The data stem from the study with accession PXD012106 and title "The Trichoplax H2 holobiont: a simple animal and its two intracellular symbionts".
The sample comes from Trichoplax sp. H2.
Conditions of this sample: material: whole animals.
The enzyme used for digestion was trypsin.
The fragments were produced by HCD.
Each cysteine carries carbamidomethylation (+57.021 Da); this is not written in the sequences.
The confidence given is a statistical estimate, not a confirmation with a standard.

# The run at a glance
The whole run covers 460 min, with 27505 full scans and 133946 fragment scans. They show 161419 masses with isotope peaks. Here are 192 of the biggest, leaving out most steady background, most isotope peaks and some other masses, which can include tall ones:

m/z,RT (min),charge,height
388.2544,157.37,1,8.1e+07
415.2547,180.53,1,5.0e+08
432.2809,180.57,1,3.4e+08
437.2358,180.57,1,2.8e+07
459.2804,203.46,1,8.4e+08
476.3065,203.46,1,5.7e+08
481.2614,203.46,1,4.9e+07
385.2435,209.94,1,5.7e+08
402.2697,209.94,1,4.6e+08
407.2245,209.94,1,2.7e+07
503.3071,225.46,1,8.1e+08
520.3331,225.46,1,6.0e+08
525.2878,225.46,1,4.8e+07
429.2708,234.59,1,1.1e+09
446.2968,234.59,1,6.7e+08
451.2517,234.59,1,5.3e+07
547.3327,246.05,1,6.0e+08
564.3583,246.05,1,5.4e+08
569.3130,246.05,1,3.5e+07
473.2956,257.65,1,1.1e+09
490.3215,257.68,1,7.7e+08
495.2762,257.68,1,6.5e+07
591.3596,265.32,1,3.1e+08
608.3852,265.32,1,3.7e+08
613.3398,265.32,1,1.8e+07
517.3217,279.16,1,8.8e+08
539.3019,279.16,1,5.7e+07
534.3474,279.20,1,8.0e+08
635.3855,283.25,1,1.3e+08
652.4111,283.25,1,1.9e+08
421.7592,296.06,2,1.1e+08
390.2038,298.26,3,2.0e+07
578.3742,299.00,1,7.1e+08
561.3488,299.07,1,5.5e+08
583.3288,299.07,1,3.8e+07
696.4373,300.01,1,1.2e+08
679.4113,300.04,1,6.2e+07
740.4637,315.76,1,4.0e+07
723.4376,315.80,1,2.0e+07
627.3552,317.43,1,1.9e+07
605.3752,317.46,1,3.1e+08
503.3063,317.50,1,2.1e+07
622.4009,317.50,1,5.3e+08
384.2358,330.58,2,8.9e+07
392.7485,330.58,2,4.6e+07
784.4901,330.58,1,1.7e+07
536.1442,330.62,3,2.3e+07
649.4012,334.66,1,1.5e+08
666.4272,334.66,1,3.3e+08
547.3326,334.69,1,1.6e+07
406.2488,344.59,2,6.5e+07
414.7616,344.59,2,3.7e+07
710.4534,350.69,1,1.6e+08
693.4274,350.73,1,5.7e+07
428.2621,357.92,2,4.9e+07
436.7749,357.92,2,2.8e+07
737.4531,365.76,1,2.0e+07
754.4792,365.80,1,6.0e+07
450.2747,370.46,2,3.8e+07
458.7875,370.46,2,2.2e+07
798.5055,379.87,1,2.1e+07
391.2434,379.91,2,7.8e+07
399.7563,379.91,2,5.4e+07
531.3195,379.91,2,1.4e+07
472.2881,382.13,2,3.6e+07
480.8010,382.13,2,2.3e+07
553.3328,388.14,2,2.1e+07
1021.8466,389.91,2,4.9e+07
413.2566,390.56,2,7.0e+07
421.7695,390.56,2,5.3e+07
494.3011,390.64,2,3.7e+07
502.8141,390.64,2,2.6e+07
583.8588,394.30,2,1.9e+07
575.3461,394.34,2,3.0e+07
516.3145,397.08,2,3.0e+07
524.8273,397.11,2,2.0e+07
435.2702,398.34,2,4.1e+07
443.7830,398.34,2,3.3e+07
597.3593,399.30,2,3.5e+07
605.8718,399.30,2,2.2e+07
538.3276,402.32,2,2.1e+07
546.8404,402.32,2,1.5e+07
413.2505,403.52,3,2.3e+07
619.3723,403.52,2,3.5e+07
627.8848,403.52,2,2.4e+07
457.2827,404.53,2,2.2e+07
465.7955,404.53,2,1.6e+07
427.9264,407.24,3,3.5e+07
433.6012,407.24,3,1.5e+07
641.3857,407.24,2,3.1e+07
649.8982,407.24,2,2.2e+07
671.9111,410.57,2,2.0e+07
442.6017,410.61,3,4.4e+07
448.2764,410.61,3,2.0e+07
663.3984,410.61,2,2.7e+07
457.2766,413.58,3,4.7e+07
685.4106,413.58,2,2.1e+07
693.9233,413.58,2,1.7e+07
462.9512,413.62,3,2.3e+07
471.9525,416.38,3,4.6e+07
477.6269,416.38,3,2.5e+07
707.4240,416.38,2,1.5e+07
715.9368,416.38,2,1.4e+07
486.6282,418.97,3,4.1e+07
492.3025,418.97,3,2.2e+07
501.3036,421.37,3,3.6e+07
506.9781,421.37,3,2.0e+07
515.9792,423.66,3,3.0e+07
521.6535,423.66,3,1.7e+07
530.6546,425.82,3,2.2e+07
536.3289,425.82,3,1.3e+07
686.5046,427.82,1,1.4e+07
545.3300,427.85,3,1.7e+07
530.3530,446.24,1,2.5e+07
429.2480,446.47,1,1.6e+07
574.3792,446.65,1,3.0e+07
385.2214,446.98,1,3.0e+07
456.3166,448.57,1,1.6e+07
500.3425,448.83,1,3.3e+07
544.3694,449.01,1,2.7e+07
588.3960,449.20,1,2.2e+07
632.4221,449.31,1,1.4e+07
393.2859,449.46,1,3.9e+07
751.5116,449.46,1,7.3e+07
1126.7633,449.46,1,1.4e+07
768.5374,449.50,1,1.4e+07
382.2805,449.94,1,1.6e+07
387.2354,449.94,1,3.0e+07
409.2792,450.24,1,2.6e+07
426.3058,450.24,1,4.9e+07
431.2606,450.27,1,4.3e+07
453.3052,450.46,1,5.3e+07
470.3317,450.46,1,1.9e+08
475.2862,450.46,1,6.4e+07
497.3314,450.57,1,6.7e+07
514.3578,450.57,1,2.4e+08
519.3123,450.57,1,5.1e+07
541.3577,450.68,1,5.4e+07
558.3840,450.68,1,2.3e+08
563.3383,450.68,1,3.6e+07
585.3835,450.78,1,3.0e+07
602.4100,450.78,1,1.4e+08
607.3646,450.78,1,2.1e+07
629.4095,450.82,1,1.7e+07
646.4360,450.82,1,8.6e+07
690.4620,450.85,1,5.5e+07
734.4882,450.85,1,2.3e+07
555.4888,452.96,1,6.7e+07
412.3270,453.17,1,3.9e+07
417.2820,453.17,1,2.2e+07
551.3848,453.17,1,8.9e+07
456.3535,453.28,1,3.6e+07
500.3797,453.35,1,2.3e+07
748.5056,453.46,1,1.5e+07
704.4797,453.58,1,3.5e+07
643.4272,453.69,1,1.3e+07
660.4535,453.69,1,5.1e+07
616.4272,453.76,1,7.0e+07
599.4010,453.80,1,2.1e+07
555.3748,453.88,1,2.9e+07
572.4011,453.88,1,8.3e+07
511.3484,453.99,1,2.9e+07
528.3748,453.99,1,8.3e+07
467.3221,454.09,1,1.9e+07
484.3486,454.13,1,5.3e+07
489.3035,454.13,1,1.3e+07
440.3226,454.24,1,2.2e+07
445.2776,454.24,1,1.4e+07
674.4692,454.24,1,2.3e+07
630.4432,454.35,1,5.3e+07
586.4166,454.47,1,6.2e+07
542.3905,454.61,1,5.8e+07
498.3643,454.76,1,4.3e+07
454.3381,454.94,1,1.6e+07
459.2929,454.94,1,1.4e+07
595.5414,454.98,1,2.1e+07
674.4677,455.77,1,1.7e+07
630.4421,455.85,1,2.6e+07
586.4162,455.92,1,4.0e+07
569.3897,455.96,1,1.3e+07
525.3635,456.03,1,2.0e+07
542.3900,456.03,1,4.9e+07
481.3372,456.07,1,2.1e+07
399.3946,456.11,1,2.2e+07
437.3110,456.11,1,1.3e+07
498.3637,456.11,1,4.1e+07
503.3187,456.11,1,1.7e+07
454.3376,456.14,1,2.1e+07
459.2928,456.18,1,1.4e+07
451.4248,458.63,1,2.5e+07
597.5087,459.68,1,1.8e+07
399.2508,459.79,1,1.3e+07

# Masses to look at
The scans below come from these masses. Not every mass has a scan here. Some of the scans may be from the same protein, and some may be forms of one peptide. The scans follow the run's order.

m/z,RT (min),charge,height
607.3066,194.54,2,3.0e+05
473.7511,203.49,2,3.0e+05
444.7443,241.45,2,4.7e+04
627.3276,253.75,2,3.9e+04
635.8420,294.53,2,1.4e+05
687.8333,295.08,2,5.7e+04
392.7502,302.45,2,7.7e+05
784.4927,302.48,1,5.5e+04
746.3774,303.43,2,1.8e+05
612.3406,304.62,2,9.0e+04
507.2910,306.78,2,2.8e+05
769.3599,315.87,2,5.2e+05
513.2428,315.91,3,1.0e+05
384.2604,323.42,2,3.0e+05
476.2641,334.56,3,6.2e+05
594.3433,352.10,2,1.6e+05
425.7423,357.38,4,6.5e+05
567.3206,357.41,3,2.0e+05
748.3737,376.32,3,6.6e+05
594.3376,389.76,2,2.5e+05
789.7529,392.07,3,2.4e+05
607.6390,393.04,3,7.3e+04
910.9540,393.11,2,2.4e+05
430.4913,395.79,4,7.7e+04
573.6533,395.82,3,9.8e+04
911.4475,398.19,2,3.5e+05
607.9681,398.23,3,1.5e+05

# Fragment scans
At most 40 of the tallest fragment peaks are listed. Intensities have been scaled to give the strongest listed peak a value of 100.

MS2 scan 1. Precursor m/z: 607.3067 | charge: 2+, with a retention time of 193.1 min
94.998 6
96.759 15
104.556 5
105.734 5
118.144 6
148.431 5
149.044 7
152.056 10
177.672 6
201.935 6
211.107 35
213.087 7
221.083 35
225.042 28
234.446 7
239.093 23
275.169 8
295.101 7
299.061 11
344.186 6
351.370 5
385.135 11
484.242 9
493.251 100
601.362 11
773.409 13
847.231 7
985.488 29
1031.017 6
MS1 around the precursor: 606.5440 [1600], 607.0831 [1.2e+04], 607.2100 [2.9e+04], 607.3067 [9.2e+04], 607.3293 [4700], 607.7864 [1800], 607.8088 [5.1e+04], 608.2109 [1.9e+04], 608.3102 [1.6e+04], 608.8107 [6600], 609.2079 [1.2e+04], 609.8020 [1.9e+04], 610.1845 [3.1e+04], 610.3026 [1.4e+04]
Peptide call: (+42.01)-SVPDGDPTKGAK
ID confidence: very likely, 90%
Protein: Cytochrome c domain-containing protein (TRIADDRAFT_37186, B3RNR9, Trichoplax adhaerens)
Marked peaks: 211.107 (b2-H2O), 213.087 (int PD), 275.169 (y3), 385.135 (int PDGD), 484.242 (y10-H2O++), 493.251 (y10++), 601.362 (y6), 773.409 (y8), 985.488 (y10)

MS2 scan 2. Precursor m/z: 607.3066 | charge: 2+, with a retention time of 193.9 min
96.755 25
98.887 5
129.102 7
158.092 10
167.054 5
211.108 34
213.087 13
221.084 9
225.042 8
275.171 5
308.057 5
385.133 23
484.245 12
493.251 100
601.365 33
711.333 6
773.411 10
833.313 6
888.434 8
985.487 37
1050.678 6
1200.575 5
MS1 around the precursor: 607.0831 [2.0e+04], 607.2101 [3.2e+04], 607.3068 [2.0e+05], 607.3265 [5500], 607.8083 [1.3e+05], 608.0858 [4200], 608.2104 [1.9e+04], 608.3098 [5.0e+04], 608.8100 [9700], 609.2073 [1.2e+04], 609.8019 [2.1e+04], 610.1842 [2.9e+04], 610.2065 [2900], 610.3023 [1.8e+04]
Same precursor as scan 1. Shared peaks include scan 1's y3, y6, y8, y10 and y10++.
Peptide call: (+42.01)-SVPDGDPTKGAK
ID confidence: very likely, 90%
Protein: Cytochrome c domain-containing protein (TRIADDRAFT_37186, B3RNR9, Trichoplax adhaerens)
Marked peaks: 129.102 (y1-H2O), 211.108 (b2-H2O), 213.087 (int PD), 275.171 (y3), 385.133 (int PDGD), 484.245 (y10-H2O++), 493.251 (y10++), 601.365 (y6), 773.411 (y8), 888.434 (y9), 985.487 (y10)

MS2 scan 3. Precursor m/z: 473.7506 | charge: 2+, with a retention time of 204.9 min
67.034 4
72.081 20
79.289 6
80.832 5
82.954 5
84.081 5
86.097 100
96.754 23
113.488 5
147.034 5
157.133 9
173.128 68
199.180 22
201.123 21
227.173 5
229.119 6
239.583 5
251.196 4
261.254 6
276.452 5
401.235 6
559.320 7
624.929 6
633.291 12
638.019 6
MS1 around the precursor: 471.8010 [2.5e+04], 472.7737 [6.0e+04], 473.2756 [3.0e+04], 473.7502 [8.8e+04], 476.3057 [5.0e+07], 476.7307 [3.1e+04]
Peptide call: TVISENQR
ID confidence: very likely, 90%
Protein: Large ribosomal subunit protein uL29 (TRIADDRAFT_35487, B3RP19, Trichoplax adhaerens)
Marked peaks: 72.081 (immonium V), 86.097 (immonium L/I), 173.128 (a2), 201.123 (b2), 401.235 (b4), 633.291 (y5)

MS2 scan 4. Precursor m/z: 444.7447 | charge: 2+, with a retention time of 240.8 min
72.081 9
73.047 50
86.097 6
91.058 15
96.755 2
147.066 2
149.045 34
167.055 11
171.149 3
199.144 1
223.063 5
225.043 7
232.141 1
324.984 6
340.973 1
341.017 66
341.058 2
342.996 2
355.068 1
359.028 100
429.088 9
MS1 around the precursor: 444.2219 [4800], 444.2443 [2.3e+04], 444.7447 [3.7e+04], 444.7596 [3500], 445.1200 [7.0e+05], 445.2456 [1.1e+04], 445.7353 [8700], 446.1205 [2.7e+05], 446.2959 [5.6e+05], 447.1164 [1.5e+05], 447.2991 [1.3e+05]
Peptide call: unassigned

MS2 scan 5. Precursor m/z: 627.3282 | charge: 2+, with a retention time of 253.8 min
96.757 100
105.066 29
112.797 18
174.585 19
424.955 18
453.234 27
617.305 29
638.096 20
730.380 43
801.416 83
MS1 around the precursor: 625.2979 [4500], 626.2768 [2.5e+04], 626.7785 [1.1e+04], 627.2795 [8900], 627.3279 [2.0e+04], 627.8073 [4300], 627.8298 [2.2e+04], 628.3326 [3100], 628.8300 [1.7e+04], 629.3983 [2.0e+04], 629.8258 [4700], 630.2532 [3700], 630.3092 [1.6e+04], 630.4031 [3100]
Peptide call: (-17.03)-QVEIALQENAR
ID confidence: very likely, 90%
Protein: Argininosuccinate synthase (TRIADDRAFT_21771, B3RNC9, Trichoplax adhaerens)
Marked peaks: 453.234 (b4), 617.305 (y5), 730.380 (y6), 801.416 (y7)

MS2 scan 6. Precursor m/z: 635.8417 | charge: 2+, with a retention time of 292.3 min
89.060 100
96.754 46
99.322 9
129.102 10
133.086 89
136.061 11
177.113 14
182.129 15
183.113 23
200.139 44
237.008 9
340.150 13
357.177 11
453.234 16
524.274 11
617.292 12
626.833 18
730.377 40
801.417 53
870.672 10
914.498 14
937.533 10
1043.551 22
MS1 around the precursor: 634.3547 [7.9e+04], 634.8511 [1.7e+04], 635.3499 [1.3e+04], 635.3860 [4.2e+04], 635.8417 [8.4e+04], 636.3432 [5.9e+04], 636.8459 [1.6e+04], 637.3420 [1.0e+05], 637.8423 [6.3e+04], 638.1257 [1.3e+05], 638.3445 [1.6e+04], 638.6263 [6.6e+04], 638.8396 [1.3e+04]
Relative to scan 5, this peptide measures about 17.03 Da heavier. Shared peaks include scan 5's y5, y6 and y7.
Peptide call: QVEIALQENAR
ID confidence: near certain, 99%
Protein: Argininosuccinate synthase (TRIADDRAFT_21771, B3RNC9, Trichoplax adhaerens)
Marked peaks: 200.139 (a2), 340.150 (b3-NH3), 357.177 (b3), 453.234 (b4-NH3), 524.274 (b5-NH3), 617.292 (y5), 626.833 (precursor-H2O++), 730.377 (y6), 801.417 (y7), 914.498 (y8), 1043.551 (y9)

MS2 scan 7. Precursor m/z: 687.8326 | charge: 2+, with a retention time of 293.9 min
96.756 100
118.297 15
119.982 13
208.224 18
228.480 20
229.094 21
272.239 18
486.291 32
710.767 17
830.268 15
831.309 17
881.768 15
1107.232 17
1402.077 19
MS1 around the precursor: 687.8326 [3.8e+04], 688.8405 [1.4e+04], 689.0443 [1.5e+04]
Peptide call: NNVEM(+15.99)LGDPELK
ID confidence: toss-up, 60%
Protein: Glutamyl-tRNA synthetase (TRIADDRAFT_54976, B3RQG2, Trichoplax adhaerens), if the peptide is right
Marked peaks: 229.094 (b2), 486.291 (y4)

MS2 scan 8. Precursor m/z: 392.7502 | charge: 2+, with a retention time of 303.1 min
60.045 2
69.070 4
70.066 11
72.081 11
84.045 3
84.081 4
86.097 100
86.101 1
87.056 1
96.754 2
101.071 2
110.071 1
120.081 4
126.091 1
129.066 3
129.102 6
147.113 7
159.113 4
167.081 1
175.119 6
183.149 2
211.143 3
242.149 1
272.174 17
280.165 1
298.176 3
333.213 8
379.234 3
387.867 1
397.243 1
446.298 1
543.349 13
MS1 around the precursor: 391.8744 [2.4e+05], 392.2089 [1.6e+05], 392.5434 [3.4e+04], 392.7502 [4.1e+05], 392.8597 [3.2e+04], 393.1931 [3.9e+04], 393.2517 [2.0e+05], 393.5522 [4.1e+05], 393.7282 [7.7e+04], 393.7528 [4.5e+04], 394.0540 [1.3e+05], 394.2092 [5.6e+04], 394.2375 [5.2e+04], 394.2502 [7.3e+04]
Peptide call: AGIPISVK
ID confidence: near certain, 99%
Protein: Argininosuccinate synthase (TRIADDRAFT_21771, B3RNC9, Trichoplax adhaerens)
Marked peaks: 60.045 (immonium S), 70.066 (immonium P), 72.081 (immonium V), 84.081 (immonium K-NH3), 86.097 (immonium L/I), 101.071 (a2), 129.066 (b2), 129.102 (y1-H2O), 147.113 (y1), 183.149 (int IP-CO), 211.143 (int IP), 242.149 (b3), 280.165 (int PIS-H2O), 298.176 (int PIS), 333.213 (y3), 397.243 (int PISV), 446.298 (y4), 543.349 (y5)

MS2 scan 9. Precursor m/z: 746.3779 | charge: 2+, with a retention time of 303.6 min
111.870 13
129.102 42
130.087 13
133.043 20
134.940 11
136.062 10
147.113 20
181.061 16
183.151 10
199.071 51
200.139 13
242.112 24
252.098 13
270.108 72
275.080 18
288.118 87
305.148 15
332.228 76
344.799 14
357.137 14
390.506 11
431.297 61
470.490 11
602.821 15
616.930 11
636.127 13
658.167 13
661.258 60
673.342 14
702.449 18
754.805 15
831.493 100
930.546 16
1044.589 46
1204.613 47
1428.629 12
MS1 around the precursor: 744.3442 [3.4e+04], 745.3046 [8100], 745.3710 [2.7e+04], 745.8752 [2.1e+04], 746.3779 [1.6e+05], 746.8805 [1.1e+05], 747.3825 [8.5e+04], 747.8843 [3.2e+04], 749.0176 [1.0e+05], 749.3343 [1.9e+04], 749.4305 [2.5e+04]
Peptide call: (+42.01)-SSACNVESAIVGKK
ID confidence: near certain, 99%
Protein: Glutamyl-tRNA synthetase (TRIADDRAFT_54976, B3RQG2, Trichoplax adhaerens)
Marked peaks: 129.102 (y1-H2O), 130.087 (y1-NH3), 133.043 (immonium C(cam)), 147.113 (y1), 199.071 (b2-H2O), 270.108 (b3-H2O), 275.080 (int CN), 288.118 (b3), 332.228 (y3), 431.297 (y4), 602.821 (y11++), 661.258 (b6), 673.342 (y13-NH3++), 702.449 (y7), 831.493 (y8)

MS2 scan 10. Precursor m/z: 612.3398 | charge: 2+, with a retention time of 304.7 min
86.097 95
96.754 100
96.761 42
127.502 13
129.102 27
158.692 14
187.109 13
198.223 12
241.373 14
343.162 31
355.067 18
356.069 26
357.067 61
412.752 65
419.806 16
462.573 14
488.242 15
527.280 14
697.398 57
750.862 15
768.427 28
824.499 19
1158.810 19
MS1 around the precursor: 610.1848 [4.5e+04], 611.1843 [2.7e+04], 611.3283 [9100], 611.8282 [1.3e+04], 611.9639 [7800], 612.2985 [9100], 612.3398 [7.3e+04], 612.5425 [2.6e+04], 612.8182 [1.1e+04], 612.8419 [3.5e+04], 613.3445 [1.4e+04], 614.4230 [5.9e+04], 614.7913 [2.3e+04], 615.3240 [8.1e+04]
Peptide call: LNDIAPLSQPR
ID confidence: very likely, 90%
Protein: Prolyl 4-hydroxylase alpha subunit Fe(2+) 2OG dioxygenase domain-containing protein (TRIADDRAFT_57487, B3RZK3, Trichoplax adhaerens)
Marked peaks: 86.097 (immonium L/I), 343.162 (b3), 527.280 (b5), 697.398 (y6), 768.427 (y7)

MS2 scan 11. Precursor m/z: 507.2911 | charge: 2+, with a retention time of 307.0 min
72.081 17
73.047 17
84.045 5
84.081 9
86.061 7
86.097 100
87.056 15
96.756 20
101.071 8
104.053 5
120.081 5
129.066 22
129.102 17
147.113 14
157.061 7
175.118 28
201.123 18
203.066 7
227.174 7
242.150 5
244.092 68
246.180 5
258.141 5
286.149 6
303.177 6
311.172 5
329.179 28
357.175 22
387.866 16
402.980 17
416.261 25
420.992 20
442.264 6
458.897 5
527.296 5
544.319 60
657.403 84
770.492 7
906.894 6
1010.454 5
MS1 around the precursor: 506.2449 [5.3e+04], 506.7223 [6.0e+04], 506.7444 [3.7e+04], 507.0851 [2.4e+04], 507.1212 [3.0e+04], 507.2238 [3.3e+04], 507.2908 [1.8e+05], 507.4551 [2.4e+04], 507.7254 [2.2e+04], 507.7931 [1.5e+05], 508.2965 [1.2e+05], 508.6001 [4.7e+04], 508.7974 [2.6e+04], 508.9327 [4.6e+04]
Peptide call: AGDIIQLQR
ID confidence: near certain, 99%
Protein: Glutamyl-tRNA synthetase (TRIADDRAFT_54976, B3RQG2, Trichoplax adhaerens)
Marked peaks: 84.045 (immonium Q-NH3), 86.097 (immonium L/I), 101.071 (a2), 129.066 (b2), 175.118 (y1), 227.174 (int II), 242.150 (int IQ), 244.092 (b3), 286.149 (y2-NH3), 303.177 (y2), 329.179 (a4), 357.175 (b4), 416.261 (y3), 527.296 (y4-NH3), 544.319 (y4), 657.403 (y5), 770.492 (y6)

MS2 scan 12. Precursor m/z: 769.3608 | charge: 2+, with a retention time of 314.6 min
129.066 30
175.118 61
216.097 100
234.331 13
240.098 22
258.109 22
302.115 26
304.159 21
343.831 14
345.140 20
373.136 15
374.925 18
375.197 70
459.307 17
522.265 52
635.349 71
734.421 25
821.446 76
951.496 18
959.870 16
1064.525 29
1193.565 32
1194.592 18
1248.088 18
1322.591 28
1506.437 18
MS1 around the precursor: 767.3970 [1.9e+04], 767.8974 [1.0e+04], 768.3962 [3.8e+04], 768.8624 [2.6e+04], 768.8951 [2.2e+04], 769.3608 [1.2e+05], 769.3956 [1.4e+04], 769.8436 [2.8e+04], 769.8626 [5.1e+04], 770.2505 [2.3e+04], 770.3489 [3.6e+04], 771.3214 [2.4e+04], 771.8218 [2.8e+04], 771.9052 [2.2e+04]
Peptide call: TNEENESVLFAER
ID confidence: near certain, 99%
Protein: RanBD1 domain-containing protein (TRIADDRAFT_6846, B3RJL7, Trichoplax adhaerens)
Marked peaks: 175.118 (y1), 216.097 (b2), 304.159 (y2), 345.140 (b3), 373.136 (int NEE), 375.197 (y3), 522.265 (y4), 635.349 (y5), 734.421 (y6), 821.446 (y7), 1064.525 (y9), 1193.565 (y10)

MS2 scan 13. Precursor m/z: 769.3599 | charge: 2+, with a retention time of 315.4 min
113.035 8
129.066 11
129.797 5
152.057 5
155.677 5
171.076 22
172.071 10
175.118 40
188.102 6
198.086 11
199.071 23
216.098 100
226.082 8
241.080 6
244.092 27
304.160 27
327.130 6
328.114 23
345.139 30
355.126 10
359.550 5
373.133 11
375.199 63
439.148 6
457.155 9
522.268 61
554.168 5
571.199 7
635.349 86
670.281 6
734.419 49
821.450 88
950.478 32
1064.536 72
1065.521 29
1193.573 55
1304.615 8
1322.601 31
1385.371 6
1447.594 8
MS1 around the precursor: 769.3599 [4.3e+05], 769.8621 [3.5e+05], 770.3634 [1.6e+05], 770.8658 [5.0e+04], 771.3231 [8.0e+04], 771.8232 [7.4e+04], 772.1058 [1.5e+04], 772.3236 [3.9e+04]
Same precursor as scan 12. Shared peaks include scan 12's y2, y3, y4, y5, y6, y7, y9 and y10.
Peptide call: TNEENESVLFAER
ID confidence: near certain, 99%
Protein: RanBD1 domain-containing protein (TRIADDRAFT_6846, B3RJL7, Trichoplax adhaerens)
Marked peaks: 175.118 (y1), 188.102 (a2), 198.086 (b2-H2O), 199.071 (b2-NH3), 216.098 (b2), 226.082 (int NE-H2O), 244.092 (int NE), 304.160 (y2), 327.130 (b3-H2O), 328.114 (b3-NH3), 345.139 (b3), 355.126 (int NEE-H2O), 373.133 (int NEE), 375.199 (y3), 457.155 (b4-NH3), 522.268 (y4), 571.199 (b5-NH3), 635.349 (y5), 734.419 (y6), 821.450 (y7), 950.478 (y8), 1064.536 (y9), 1193.573 (y10), 1304.615 (y11-H2O), 1322.601 (y11)

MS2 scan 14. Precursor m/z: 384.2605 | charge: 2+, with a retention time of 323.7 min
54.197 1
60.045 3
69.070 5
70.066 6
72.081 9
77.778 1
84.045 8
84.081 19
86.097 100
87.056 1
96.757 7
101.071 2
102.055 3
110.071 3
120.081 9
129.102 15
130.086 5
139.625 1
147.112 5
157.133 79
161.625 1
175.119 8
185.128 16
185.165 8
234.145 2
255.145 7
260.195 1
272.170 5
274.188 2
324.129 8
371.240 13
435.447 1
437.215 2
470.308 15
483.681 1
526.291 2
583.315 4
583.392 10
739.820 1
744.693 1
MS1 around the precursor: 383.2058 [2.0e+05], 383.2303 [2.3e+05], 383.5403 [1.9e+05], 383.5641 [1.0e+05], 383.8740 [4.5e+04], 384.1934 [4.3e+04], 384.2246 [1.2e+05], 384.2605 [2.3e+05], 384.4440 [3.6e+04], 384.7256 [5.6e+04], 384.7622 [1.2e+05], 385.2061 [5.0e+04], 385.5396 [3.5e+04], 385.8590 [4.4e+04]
Peptide call: AIIVVPR
ID confidence: near certain, 99%
Protein: B30.2/SPRY domain-containing protein (TRIADDRAFT_61890, B3SC93, Trichoplax adhaerens)
Marked peaks: 70.066 (immonium P), 72.081 (immonium V), 86.097 (immonium L/I), 157.133 (a2), 175.119 (y1), 185.128 (b2), 255.145 (y2-NH3), 272.170 (y2), 371.240 (y3), 470.308 (y4), 583.392 (y5)

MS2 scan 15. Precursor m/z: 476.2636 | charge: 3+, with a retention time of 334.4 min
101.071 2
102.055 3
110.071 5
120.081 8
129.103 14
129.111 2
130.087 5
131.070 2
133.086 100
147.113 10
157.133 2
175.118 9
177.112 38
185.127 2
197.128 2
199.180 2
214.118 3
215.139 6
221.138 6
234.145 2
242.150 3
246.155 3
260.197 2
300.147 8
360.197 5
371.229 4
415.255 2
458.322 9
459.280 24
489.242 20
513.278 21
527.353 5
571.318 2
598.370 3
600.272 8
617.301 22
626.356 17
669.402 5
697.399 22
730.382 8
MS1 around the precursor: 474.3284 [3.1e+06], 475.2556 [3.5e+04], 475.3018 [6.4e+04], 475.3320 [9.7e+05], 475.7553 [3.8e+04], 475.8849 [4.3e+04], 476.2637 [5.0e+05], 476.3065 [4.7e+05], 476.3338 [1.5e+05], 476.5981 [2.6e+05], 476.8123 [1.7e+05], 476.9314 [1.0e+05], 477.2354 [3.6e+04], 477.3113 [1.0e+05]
Compared with scan 6, the neutral mass is about 156.10 Da heavier. Shared peaks include that scan's y5 and y6. Shifted by that mass: scan 6's b3 to 513.278 (b4 here).
Peptide call: RQVEIALQENAR
ID confidence: near certain, 99%
Protein: Argininosuccinate synthase (TRIADDRAFT_21771, B3RNC9, Trichoplax adhaerens)
Marked peaks: 101.071 (immonium Q), 102.055 (immonium E), 129.111 (a1), 175.118 (y1), 246.155 (y2), 300.147 (y5-H2O++), 360.197 (y3), 489.242 (y4), 513.278 (b4), 598.370 (a5), 600.272 (y5-NH3), 617.301 (y5), 626.356 (b5), 669.402 (a6), 697.399 (b6), 730.382 (y6)

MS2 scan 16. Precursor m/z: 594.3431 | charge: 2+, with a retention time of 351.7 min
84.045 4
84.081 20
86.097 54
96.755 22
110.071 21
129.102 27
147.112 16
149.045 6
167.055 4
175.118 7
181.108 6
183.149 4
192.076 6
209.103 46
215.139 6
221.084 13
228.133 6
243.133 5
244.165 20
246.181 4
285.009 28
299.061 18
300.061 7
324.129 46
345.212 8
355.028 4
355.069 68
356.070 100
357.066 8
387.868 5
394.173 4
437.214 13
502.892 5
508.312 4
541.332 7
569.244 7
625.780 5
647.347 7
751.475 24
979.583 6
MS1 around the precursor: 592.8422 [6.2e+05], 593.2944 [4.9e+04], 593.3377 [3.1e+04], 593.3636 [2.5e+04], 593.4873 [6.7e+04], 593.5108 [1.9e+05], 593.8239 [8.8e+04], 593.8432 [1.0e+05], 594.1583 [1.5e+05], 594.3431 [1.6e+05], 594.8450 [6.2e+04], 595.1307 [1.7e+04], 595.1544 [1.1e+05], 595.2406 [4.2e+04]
Peptide call: AHDIPLPVTPK
ID confidence: near certain, 99%
Protein: Argininosuccinate synthase (TRIADDRAFT_21771, B3RNC9, Trichoplax adhaerens)
Marked peaks: 84.081 (immonium K-NH3), 86.097 (immonium L/I), 110.071 (immonium H), 129.102 (y1-H2O), 147.112 (y1), 181.108 (a2), 209.103 (b2), 244.165 (y2), 324.129 (b3), 345.212 (y3), 437.214 (b4), 508.312 (int PLPVT), 541.332 (y5), 647.347 (b6), 751.475 (y7), 979.583 (y9)

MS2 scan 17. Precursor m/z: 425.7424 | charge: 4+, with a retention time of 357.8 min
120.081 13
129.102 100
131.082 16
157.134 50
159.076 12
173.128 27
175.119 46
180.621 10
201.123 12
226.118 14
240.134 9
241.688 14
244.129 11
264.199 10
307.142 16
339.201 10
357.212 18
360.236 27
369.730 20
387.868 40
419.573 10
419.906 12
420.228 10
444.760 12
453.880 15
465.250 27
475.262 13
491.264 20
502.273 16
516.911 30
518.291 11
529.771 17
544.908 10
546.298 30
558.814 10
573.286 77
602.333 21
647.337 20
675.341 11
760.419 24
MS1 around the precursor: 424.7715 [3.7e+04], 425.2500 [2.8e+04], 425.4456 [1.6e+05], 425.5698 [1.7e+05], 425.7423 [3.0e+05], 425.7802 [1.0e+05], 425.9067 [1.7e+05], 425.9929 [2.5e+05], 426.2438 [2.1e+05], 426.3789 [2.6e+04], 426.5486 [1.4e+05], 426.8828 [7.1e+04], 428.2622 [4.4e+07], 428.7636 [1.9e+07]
Peptide call: IKTVISENQRENLR
ID confidence: very likely, 90%
Protein: Large ribosomal subunit protein uL29 (TRIADDRAFT_35487, B3RP19, Trichoplax adhaerens)
Marked peaks: 175.119 (y1), 465.250 (y7++), 529.771 (y8++), 573.286 (y9++)

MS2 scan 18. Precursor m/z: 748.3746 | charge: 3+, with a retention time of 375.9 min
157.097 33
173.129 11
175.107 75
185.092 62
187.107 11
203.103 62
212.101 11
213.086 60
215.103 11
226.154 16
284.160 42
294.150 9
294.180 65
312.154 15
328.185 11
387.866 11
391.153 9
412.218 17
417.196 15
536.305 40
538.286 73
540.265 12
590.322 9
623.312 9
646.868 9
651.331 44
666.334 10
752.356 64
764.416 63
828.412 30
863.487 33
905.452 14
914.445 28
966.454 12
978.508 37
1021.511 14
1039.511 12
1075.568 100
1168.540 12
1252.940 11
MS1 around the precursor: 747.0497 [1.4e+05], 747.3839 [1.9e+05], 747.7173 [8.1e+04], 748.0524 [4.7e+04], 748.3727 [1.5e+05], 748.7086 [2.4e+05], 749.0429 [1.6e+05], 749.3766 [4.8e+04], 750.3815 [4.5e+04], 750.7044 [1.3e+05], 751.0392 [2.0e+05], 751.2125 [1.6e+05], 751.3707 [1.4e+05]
Peptide call: TTVDPKDAPNEPDVLDIEFK
ID confidence: near certain, 99%
Protein: Argininosuccinate synthase (TRIADDRAFT_21771, B3RNC9, Trichoplax adhaerens)
Marked peaks: 175.107 (a2), 185.092 (b2-H2O), 187.107 (int VD-CO), 203.103 (b2), 212.101 (int PN), 213.086 (int DP), 215.103 (int VD), 226.154 (int PK), 284.160 (b3-H2O), 294.180 (y2), 312.154 (int VDP), 328.185 (int DVL), 412.218 (int PKDA), 417.196 (b4), 536.305 (y4), 538.286 (y9++), 540.265 (int PDVLD), 623.312 (int PKDAPN), 651.331 (y5), 764.416 (y6), 828.412 (b8), 863.487 (y7), 905.452 (y16-NH3++), 966.454 (b18-H2O++), 978.508 (y8), 1021.511 (b10-H2O), 1039.511 (b10), 1075.568 (y9), 1168.540 (b11)

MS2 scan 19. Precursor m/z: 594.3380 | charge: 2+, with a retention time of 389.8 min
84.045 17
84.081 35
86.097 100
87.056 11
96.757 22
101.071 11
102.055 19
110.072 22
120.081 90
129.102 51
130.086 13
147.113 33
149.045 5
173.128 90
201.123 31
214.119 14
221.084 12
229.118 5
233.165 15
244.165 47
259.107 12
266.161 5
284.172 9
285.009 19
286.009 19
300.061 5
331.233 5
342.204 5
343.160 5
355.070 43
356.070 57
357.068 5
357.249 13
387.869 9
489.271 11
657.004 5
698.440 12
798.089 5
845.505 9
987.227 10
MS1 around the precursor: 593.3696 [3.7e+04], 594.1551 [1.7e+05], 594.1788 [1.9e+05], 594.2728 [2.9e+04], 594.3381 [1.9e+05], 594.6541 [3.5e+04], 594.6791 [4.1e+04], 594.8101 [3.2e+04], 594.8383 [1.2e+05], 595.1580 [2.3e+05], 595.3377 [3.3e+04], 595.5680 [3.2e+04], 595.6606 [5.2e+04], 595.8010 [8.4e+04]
Peptide call: GGVEFLDIIPK
ID confidence: near certain, 99%
Protein: Luciferin 4-monooxygenase (TRIADDRAFT_18552, B3RJ98, Trichoplax adhaerens)
Marked peaks: 84.045 (immonium E-H2O), 84.081 (immonium K-NH3), 86.097 (immonium L/I), 87.056 (a2), 102.055 (immonium E), 120.081 (immonium F), 129.102 (y1-H2O), 130.086 (y1-NH3), 147.113 (y1), 214.119 (b3), 244.165 (y2), 342.204 (int LDI), 343.160 (b4), 357.249 (y3), 489.271 (int VEFL), 698.440 (y6), 845.505 (y7)

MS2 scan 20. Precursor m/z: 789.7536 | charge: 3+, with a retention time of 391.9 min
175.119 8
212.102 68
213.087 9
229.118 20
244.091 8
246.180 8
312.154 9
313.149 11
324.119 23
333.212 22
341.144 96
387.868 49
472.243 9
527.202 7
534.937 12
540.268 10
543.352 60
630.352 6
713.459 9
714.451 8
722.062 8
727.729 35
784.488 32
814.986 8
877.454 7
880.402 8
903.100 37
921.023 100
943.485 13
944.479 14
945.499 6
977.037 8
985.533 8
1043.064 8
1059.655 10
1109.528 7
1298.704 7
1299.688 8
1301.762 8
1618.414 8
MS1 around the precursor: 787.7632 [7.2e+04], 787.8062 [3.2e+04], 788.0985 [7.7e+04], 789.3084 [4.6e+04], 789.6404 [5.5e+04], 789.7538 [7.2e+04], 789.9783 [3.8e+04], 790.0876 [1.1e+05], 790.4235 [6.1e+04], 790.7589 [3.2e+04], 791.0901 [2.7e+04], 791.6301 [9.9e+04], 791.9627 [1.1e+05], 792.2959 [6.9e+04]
Peptide call: DAPNEPDVLDIEFKAGIPISVK
ID confidence: very likely, 90%
Protein: Argininosuccinate synthase (TRIADDRAFT_21771, B3RNC9, Trichoplax adhaerens)
Marked peaks: 246.180 (y2), 312.154 (int PDV), 333.212 (y3), 341.144 (int PNE), 527.202 (b5), 543.352 (y5), 713.459 (y7), 727.729 (y20+++), 784.488 (y8), 814.986 (y15++), 921.023 (y17++), 977.037 (y18-NH3++), 985.533 (y18++), 1059.655 (y10), 1301.762 (y12)

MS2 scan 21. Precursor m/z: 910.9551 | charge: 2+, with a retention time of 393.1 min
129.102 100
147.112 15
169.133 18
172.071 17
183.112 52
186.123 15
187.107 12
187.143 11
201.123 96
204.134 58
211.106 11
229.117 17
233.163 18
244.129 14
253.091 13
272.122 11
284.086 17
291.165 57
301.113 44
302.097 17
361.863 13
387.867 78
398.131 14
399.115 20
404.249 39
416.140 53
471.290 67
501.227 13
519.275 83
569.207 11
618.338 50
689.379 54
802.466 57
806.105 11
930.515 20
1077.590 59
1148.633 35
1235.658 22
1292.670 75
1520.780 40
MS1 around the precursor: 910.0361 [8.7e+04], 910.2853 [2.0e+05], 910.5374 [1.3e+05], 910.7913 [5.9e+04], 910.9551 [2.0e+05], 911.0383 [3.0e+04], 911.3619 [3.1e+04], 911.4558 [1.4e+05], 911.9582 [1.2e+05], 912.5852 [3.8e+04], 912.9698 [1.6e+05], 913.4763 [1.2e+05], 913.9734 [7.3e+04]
Peptide call: NGEDLGSAFQLAVDLSGK
ID confidence: near certain, 99%
Protein: B30.2/SPRY domain-containing protein (TRIADDRAFT_61890, B3SC93, Trichoplax adhaerens)
Marked peaks: 129.102 (y1-H2O), 147.112 (y1), 172.071 (b2), 183.112 (int LS-H2O), 186.123 (y2-H2O), 187.107 (y2-NH3), 201.123 (int LS), 204.134 (y2), 229.117 (int DL), 284.086 (b3-NH3), 291.165 (y3), 301.113 (b3), 302.097 (int GED), 398.131 (b4-H2O), 399.115 (b4-NH3), 404.249 (y4), 416.140 (b4), 519.275 (y5), 618.338 (y6), 689.379 (y7), 802.466 (y8), 930.515 (y9), 1077.590 (y10), 1148.633 (y11), 1235.658 (y12), 1292.670 (y13), 1520.780 (y15)

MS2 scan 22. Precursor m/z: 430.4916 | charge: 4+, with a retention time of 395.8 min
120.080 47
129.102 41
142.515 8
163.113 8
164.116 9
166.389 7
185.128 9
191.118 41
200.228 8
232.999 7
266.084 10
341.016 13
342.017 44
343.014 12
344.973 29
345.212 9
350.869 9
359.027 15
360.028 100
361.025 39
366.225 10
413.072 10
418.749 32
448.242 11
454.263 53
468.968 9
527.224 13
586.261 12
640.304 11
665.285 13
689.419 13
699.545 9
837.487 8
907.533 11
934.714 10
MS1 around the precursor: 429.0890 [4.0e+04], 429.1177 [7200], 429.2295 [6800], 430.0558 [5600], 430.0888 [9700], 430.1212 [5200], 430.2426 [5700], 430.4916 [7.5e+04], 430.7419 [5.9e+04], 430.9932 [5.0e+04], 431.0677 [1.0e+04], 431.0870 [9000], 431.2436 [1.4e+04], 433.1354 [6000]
Peptide call: NERADLIAFLKEATK
ID confidence: very likely, 90%
Protein: Cytochrome c domain-containing protein (TRIADDRAFT_37186, B3RNR9, Trichoplax adhaerens)
Marked peaks: 120.080 (immonium F), 129.102 (y1-H2O), 345.212 (y6++), 418.749 (y7++), 448.242 (y4), 454.263 (y8++), 586.261 (b5), 689.419 (y6), 907.533 (y8)

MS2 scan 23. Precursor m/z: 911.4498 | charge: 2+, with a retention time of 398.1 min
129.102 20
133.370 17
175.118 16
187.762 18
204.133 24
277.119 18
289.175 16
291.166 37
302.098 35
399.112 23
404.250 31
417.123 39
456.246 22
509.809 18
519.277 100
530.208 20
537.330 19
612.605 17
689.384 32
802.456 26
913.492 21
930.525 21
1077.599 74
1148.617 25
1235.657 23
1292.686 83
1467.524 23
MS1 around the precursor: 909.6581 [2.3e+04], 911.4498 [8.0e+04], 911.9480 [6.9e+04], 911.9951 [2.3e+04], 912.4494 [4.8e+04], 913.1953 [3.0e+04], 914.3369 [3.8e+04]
Against scan 21, this peptide measures about 0.99 Da heavier. Recurring here: scan 21's y5, y7, y8, y9, y10, y11, y12 and y13. Moved by the same mass: that scan's b3 to 302.098, b4 to 417.123.
Peptide call: N(+0.98)GEDLGSAFQLAVDLSGK
ID confidence: near certain, 98%
Protein: B30.2/SPRY domain-containing protein (TRIADDRAFT_61890, B3SC93, Trichoplax adhaerens)
Marked peaks: 129.102 (y1-H2O), 204.133 (y2), 291.166 (y3), 302.098 (b3), 399.112 (b4-H2O), 404.250 (y4), 417.123 (b4), 519.277 (y5), 530.208 (b5), 689.384 (y7), 802.456 (y8), 913.492 (y9-NH3), 930.525 (y9), 1077.599 (y10), 1148.617 (y11), 1235.657 (y12), 1292.686 (y13)

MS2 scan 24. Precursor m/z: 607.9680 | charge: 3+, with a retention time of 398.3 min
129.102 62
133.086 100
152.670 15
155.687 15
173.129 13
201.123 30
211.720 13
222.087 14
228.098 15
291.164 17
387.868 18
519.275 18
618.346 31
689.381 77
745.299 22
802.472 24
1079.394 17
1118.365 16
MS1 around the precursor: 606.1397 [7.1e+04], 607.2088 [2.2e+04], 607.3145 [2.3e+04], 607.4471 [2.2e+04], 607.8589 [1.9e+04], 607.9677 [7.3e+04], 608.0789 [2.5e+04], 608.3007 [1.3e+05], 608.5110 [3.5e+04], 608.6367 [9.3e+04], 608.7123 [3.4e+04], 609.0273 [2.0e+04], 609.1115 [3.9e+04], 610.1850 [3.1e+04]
The same neutral mass as scan 23, in a different charge state and at about the same time. The peaks in common include that scan's y3, y5, y7 and y8.
Peptide call: N(+0.98)GEDLGSAFQLAVDLSGK
ID confidence: very likely, 90%
Protein: B30.2/SPRY domain-containing protein (TRIADDRAFT_61890, B3SC93, Trichoplax adhaerens)
Marked peaks: 129.102 (y1-H2O), 291.164 (y3), 519.275 (y5), 618.346 (y6), 689.381 (y7), 745.299 (b8), 802.472 (y8)

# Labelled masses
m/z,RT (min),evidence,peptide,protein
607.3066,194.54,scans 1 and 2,(+42.01)-SVPDGDPTKGAK,Cytochrome c domain-containing protein (B3RNR9)
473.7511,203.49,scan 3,TVISENQR,Large ribosomal subunit protein uL29 (B3RP19)
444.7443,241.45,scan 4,unassigned,-
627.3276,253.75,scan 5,(-17.03)-QVEIALQENAR,Argininosuccinate synthase (B3RNC9)
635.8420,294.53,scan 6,QVEIALQENAR,Argininosuccinate synthase (B3RNC9)
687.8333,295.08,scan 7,NNVEM(+15.99)LGDPELK (uncertain),"Glutamyl-tRNA synthetase (B3RQG2), if the peptide is right"
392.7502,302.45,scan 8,AGIPISVK,Argininosuccinate synthase (B3RNC9)
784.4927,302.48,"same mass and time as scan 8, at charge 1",AGIPISVK,Argininosuccinate synthase (B3RNC9)
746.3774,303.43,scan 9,(+42.01)-SSACNVESAIVGKK,Glutamyl-tRNA synthetase (B3RQG2)
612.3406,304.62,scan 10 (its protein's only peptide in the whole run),LNDIAPLSQPR,Prolyl 4-hydroxylase alpha subunit Fe(2+) 2OG dioxygenase domain-containing protein (B3RZK3) (rests on one peptide)
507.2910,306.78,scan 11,AGDIIQLQR,Glutamyl-tRNA synthetase (B3RQG2)
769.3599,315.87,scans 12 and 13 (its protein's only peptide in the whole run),TNEENESVLFAER,RanBD1 domain-containing protein (B3RJL7) (rests on one peptide)
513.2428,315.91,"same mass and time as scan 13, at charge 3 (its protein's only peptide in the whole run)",TNEENESVLFAER,RanBD1 domain-containing protein (B3RJL7) (rests on one peptide)
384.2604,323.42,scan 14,AIIVVPR,B30.2/SPRY domain-containing protein (B3SC93)
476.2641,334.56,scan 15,RQVEIALQENAR,Argininosuccinate synthase (B3RNC9)
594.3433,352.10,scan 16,AHDIPLPVTPK,Argininosuccinate synthase (B3RNC9)
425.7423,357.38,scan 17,IKTVISENQRENLR,Large ribosomal subunit protein uL29 (B3RP19)
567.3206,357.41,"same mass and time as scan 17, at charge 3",IKTVISENQRENLR,Large ribosomal subunit protein uL29 (B3RP19)
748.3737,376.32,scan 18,TTVDPKDAPNEPDVLDIEFK,Argininosuccinate synthase (B3RNC9)
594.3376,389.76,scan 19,GGVEFLDIIPK,Luciferin 4-monooxygenase (B3RJ98)
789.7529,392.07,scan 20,DAPNEPDVLDIEFKAGIPISVK,Argininosuccinate synthase (B3RNC9)
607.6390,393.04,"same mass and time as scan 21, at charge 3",NGEDLGSAFQLAVDLSGK,B30.2/SPRY domain-containing protein (B3SC93)
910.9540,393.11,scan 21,NGEDLGSAFQLAVDLSGK,B30.2/SPRY domain-containing protein (B3SC93)
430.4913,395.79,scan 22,NERADLIAFLKEATK,Cytochrome c domain-containing protein (B3RNR9)
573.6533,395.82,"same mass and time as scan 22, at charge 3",NERADLIAFLKEATK,Cytochrome c domain-containing protein (B3RNR9)
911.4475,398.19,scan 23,N(+0.98)GEDLGSAFQLAVDLSGK,B30.2/SPRY domain-containing protein (B3SC93)
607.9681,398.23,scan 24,N(+0.98)GEDLGSAFQLAVDLSGK,B30.2/SPRY domain-containing protein (B3SC93)

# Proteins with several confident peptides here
- Scans 1, 2 and 22: 2 peptides of Cytochrome c domain-containing protein (TRIADDRAFT_37186, B3RNR9, Trichoplax adhaerens). These scans cover residues 2-13 and 94-108 of its 108 residues.
- Scans 3 and 17: 2 peptides of Large ribosomal subunit protein uL29 (TRIADDRAFT_35487, B3RP19, Trichoplax adhaerens). These scans cover residues 58-71 of its 124 residues.
- Scans 5, 6, 8, 15, 16, 18 and 20: 6 peptides of Argininosuccinate synthase (TRIADDRAFT_21771, B3RNC9, Trichoplax adhaerens). These scans cover residues 102-113, 167-177 and 210-237 of its 399 residues.
- Scans 9 and 11: 2 peptides of Glutamyl-tRNA synthetase (TRIADDRAFT_54976, B3RQG2, Trichoplax adhaerens). These scans cover residues 2-15 and 656-664 of its 1241 residues. Scan 7 may belong here too.
- Scans 14, 21, 23 and 24: 2 peptides of B30.2/SPRY domain-containing protein (TRIADDRAFT_61890, B3SC93, Trichoplax adhaerens). These scans cover residues 423-440 and 602-608 of its 906 residues.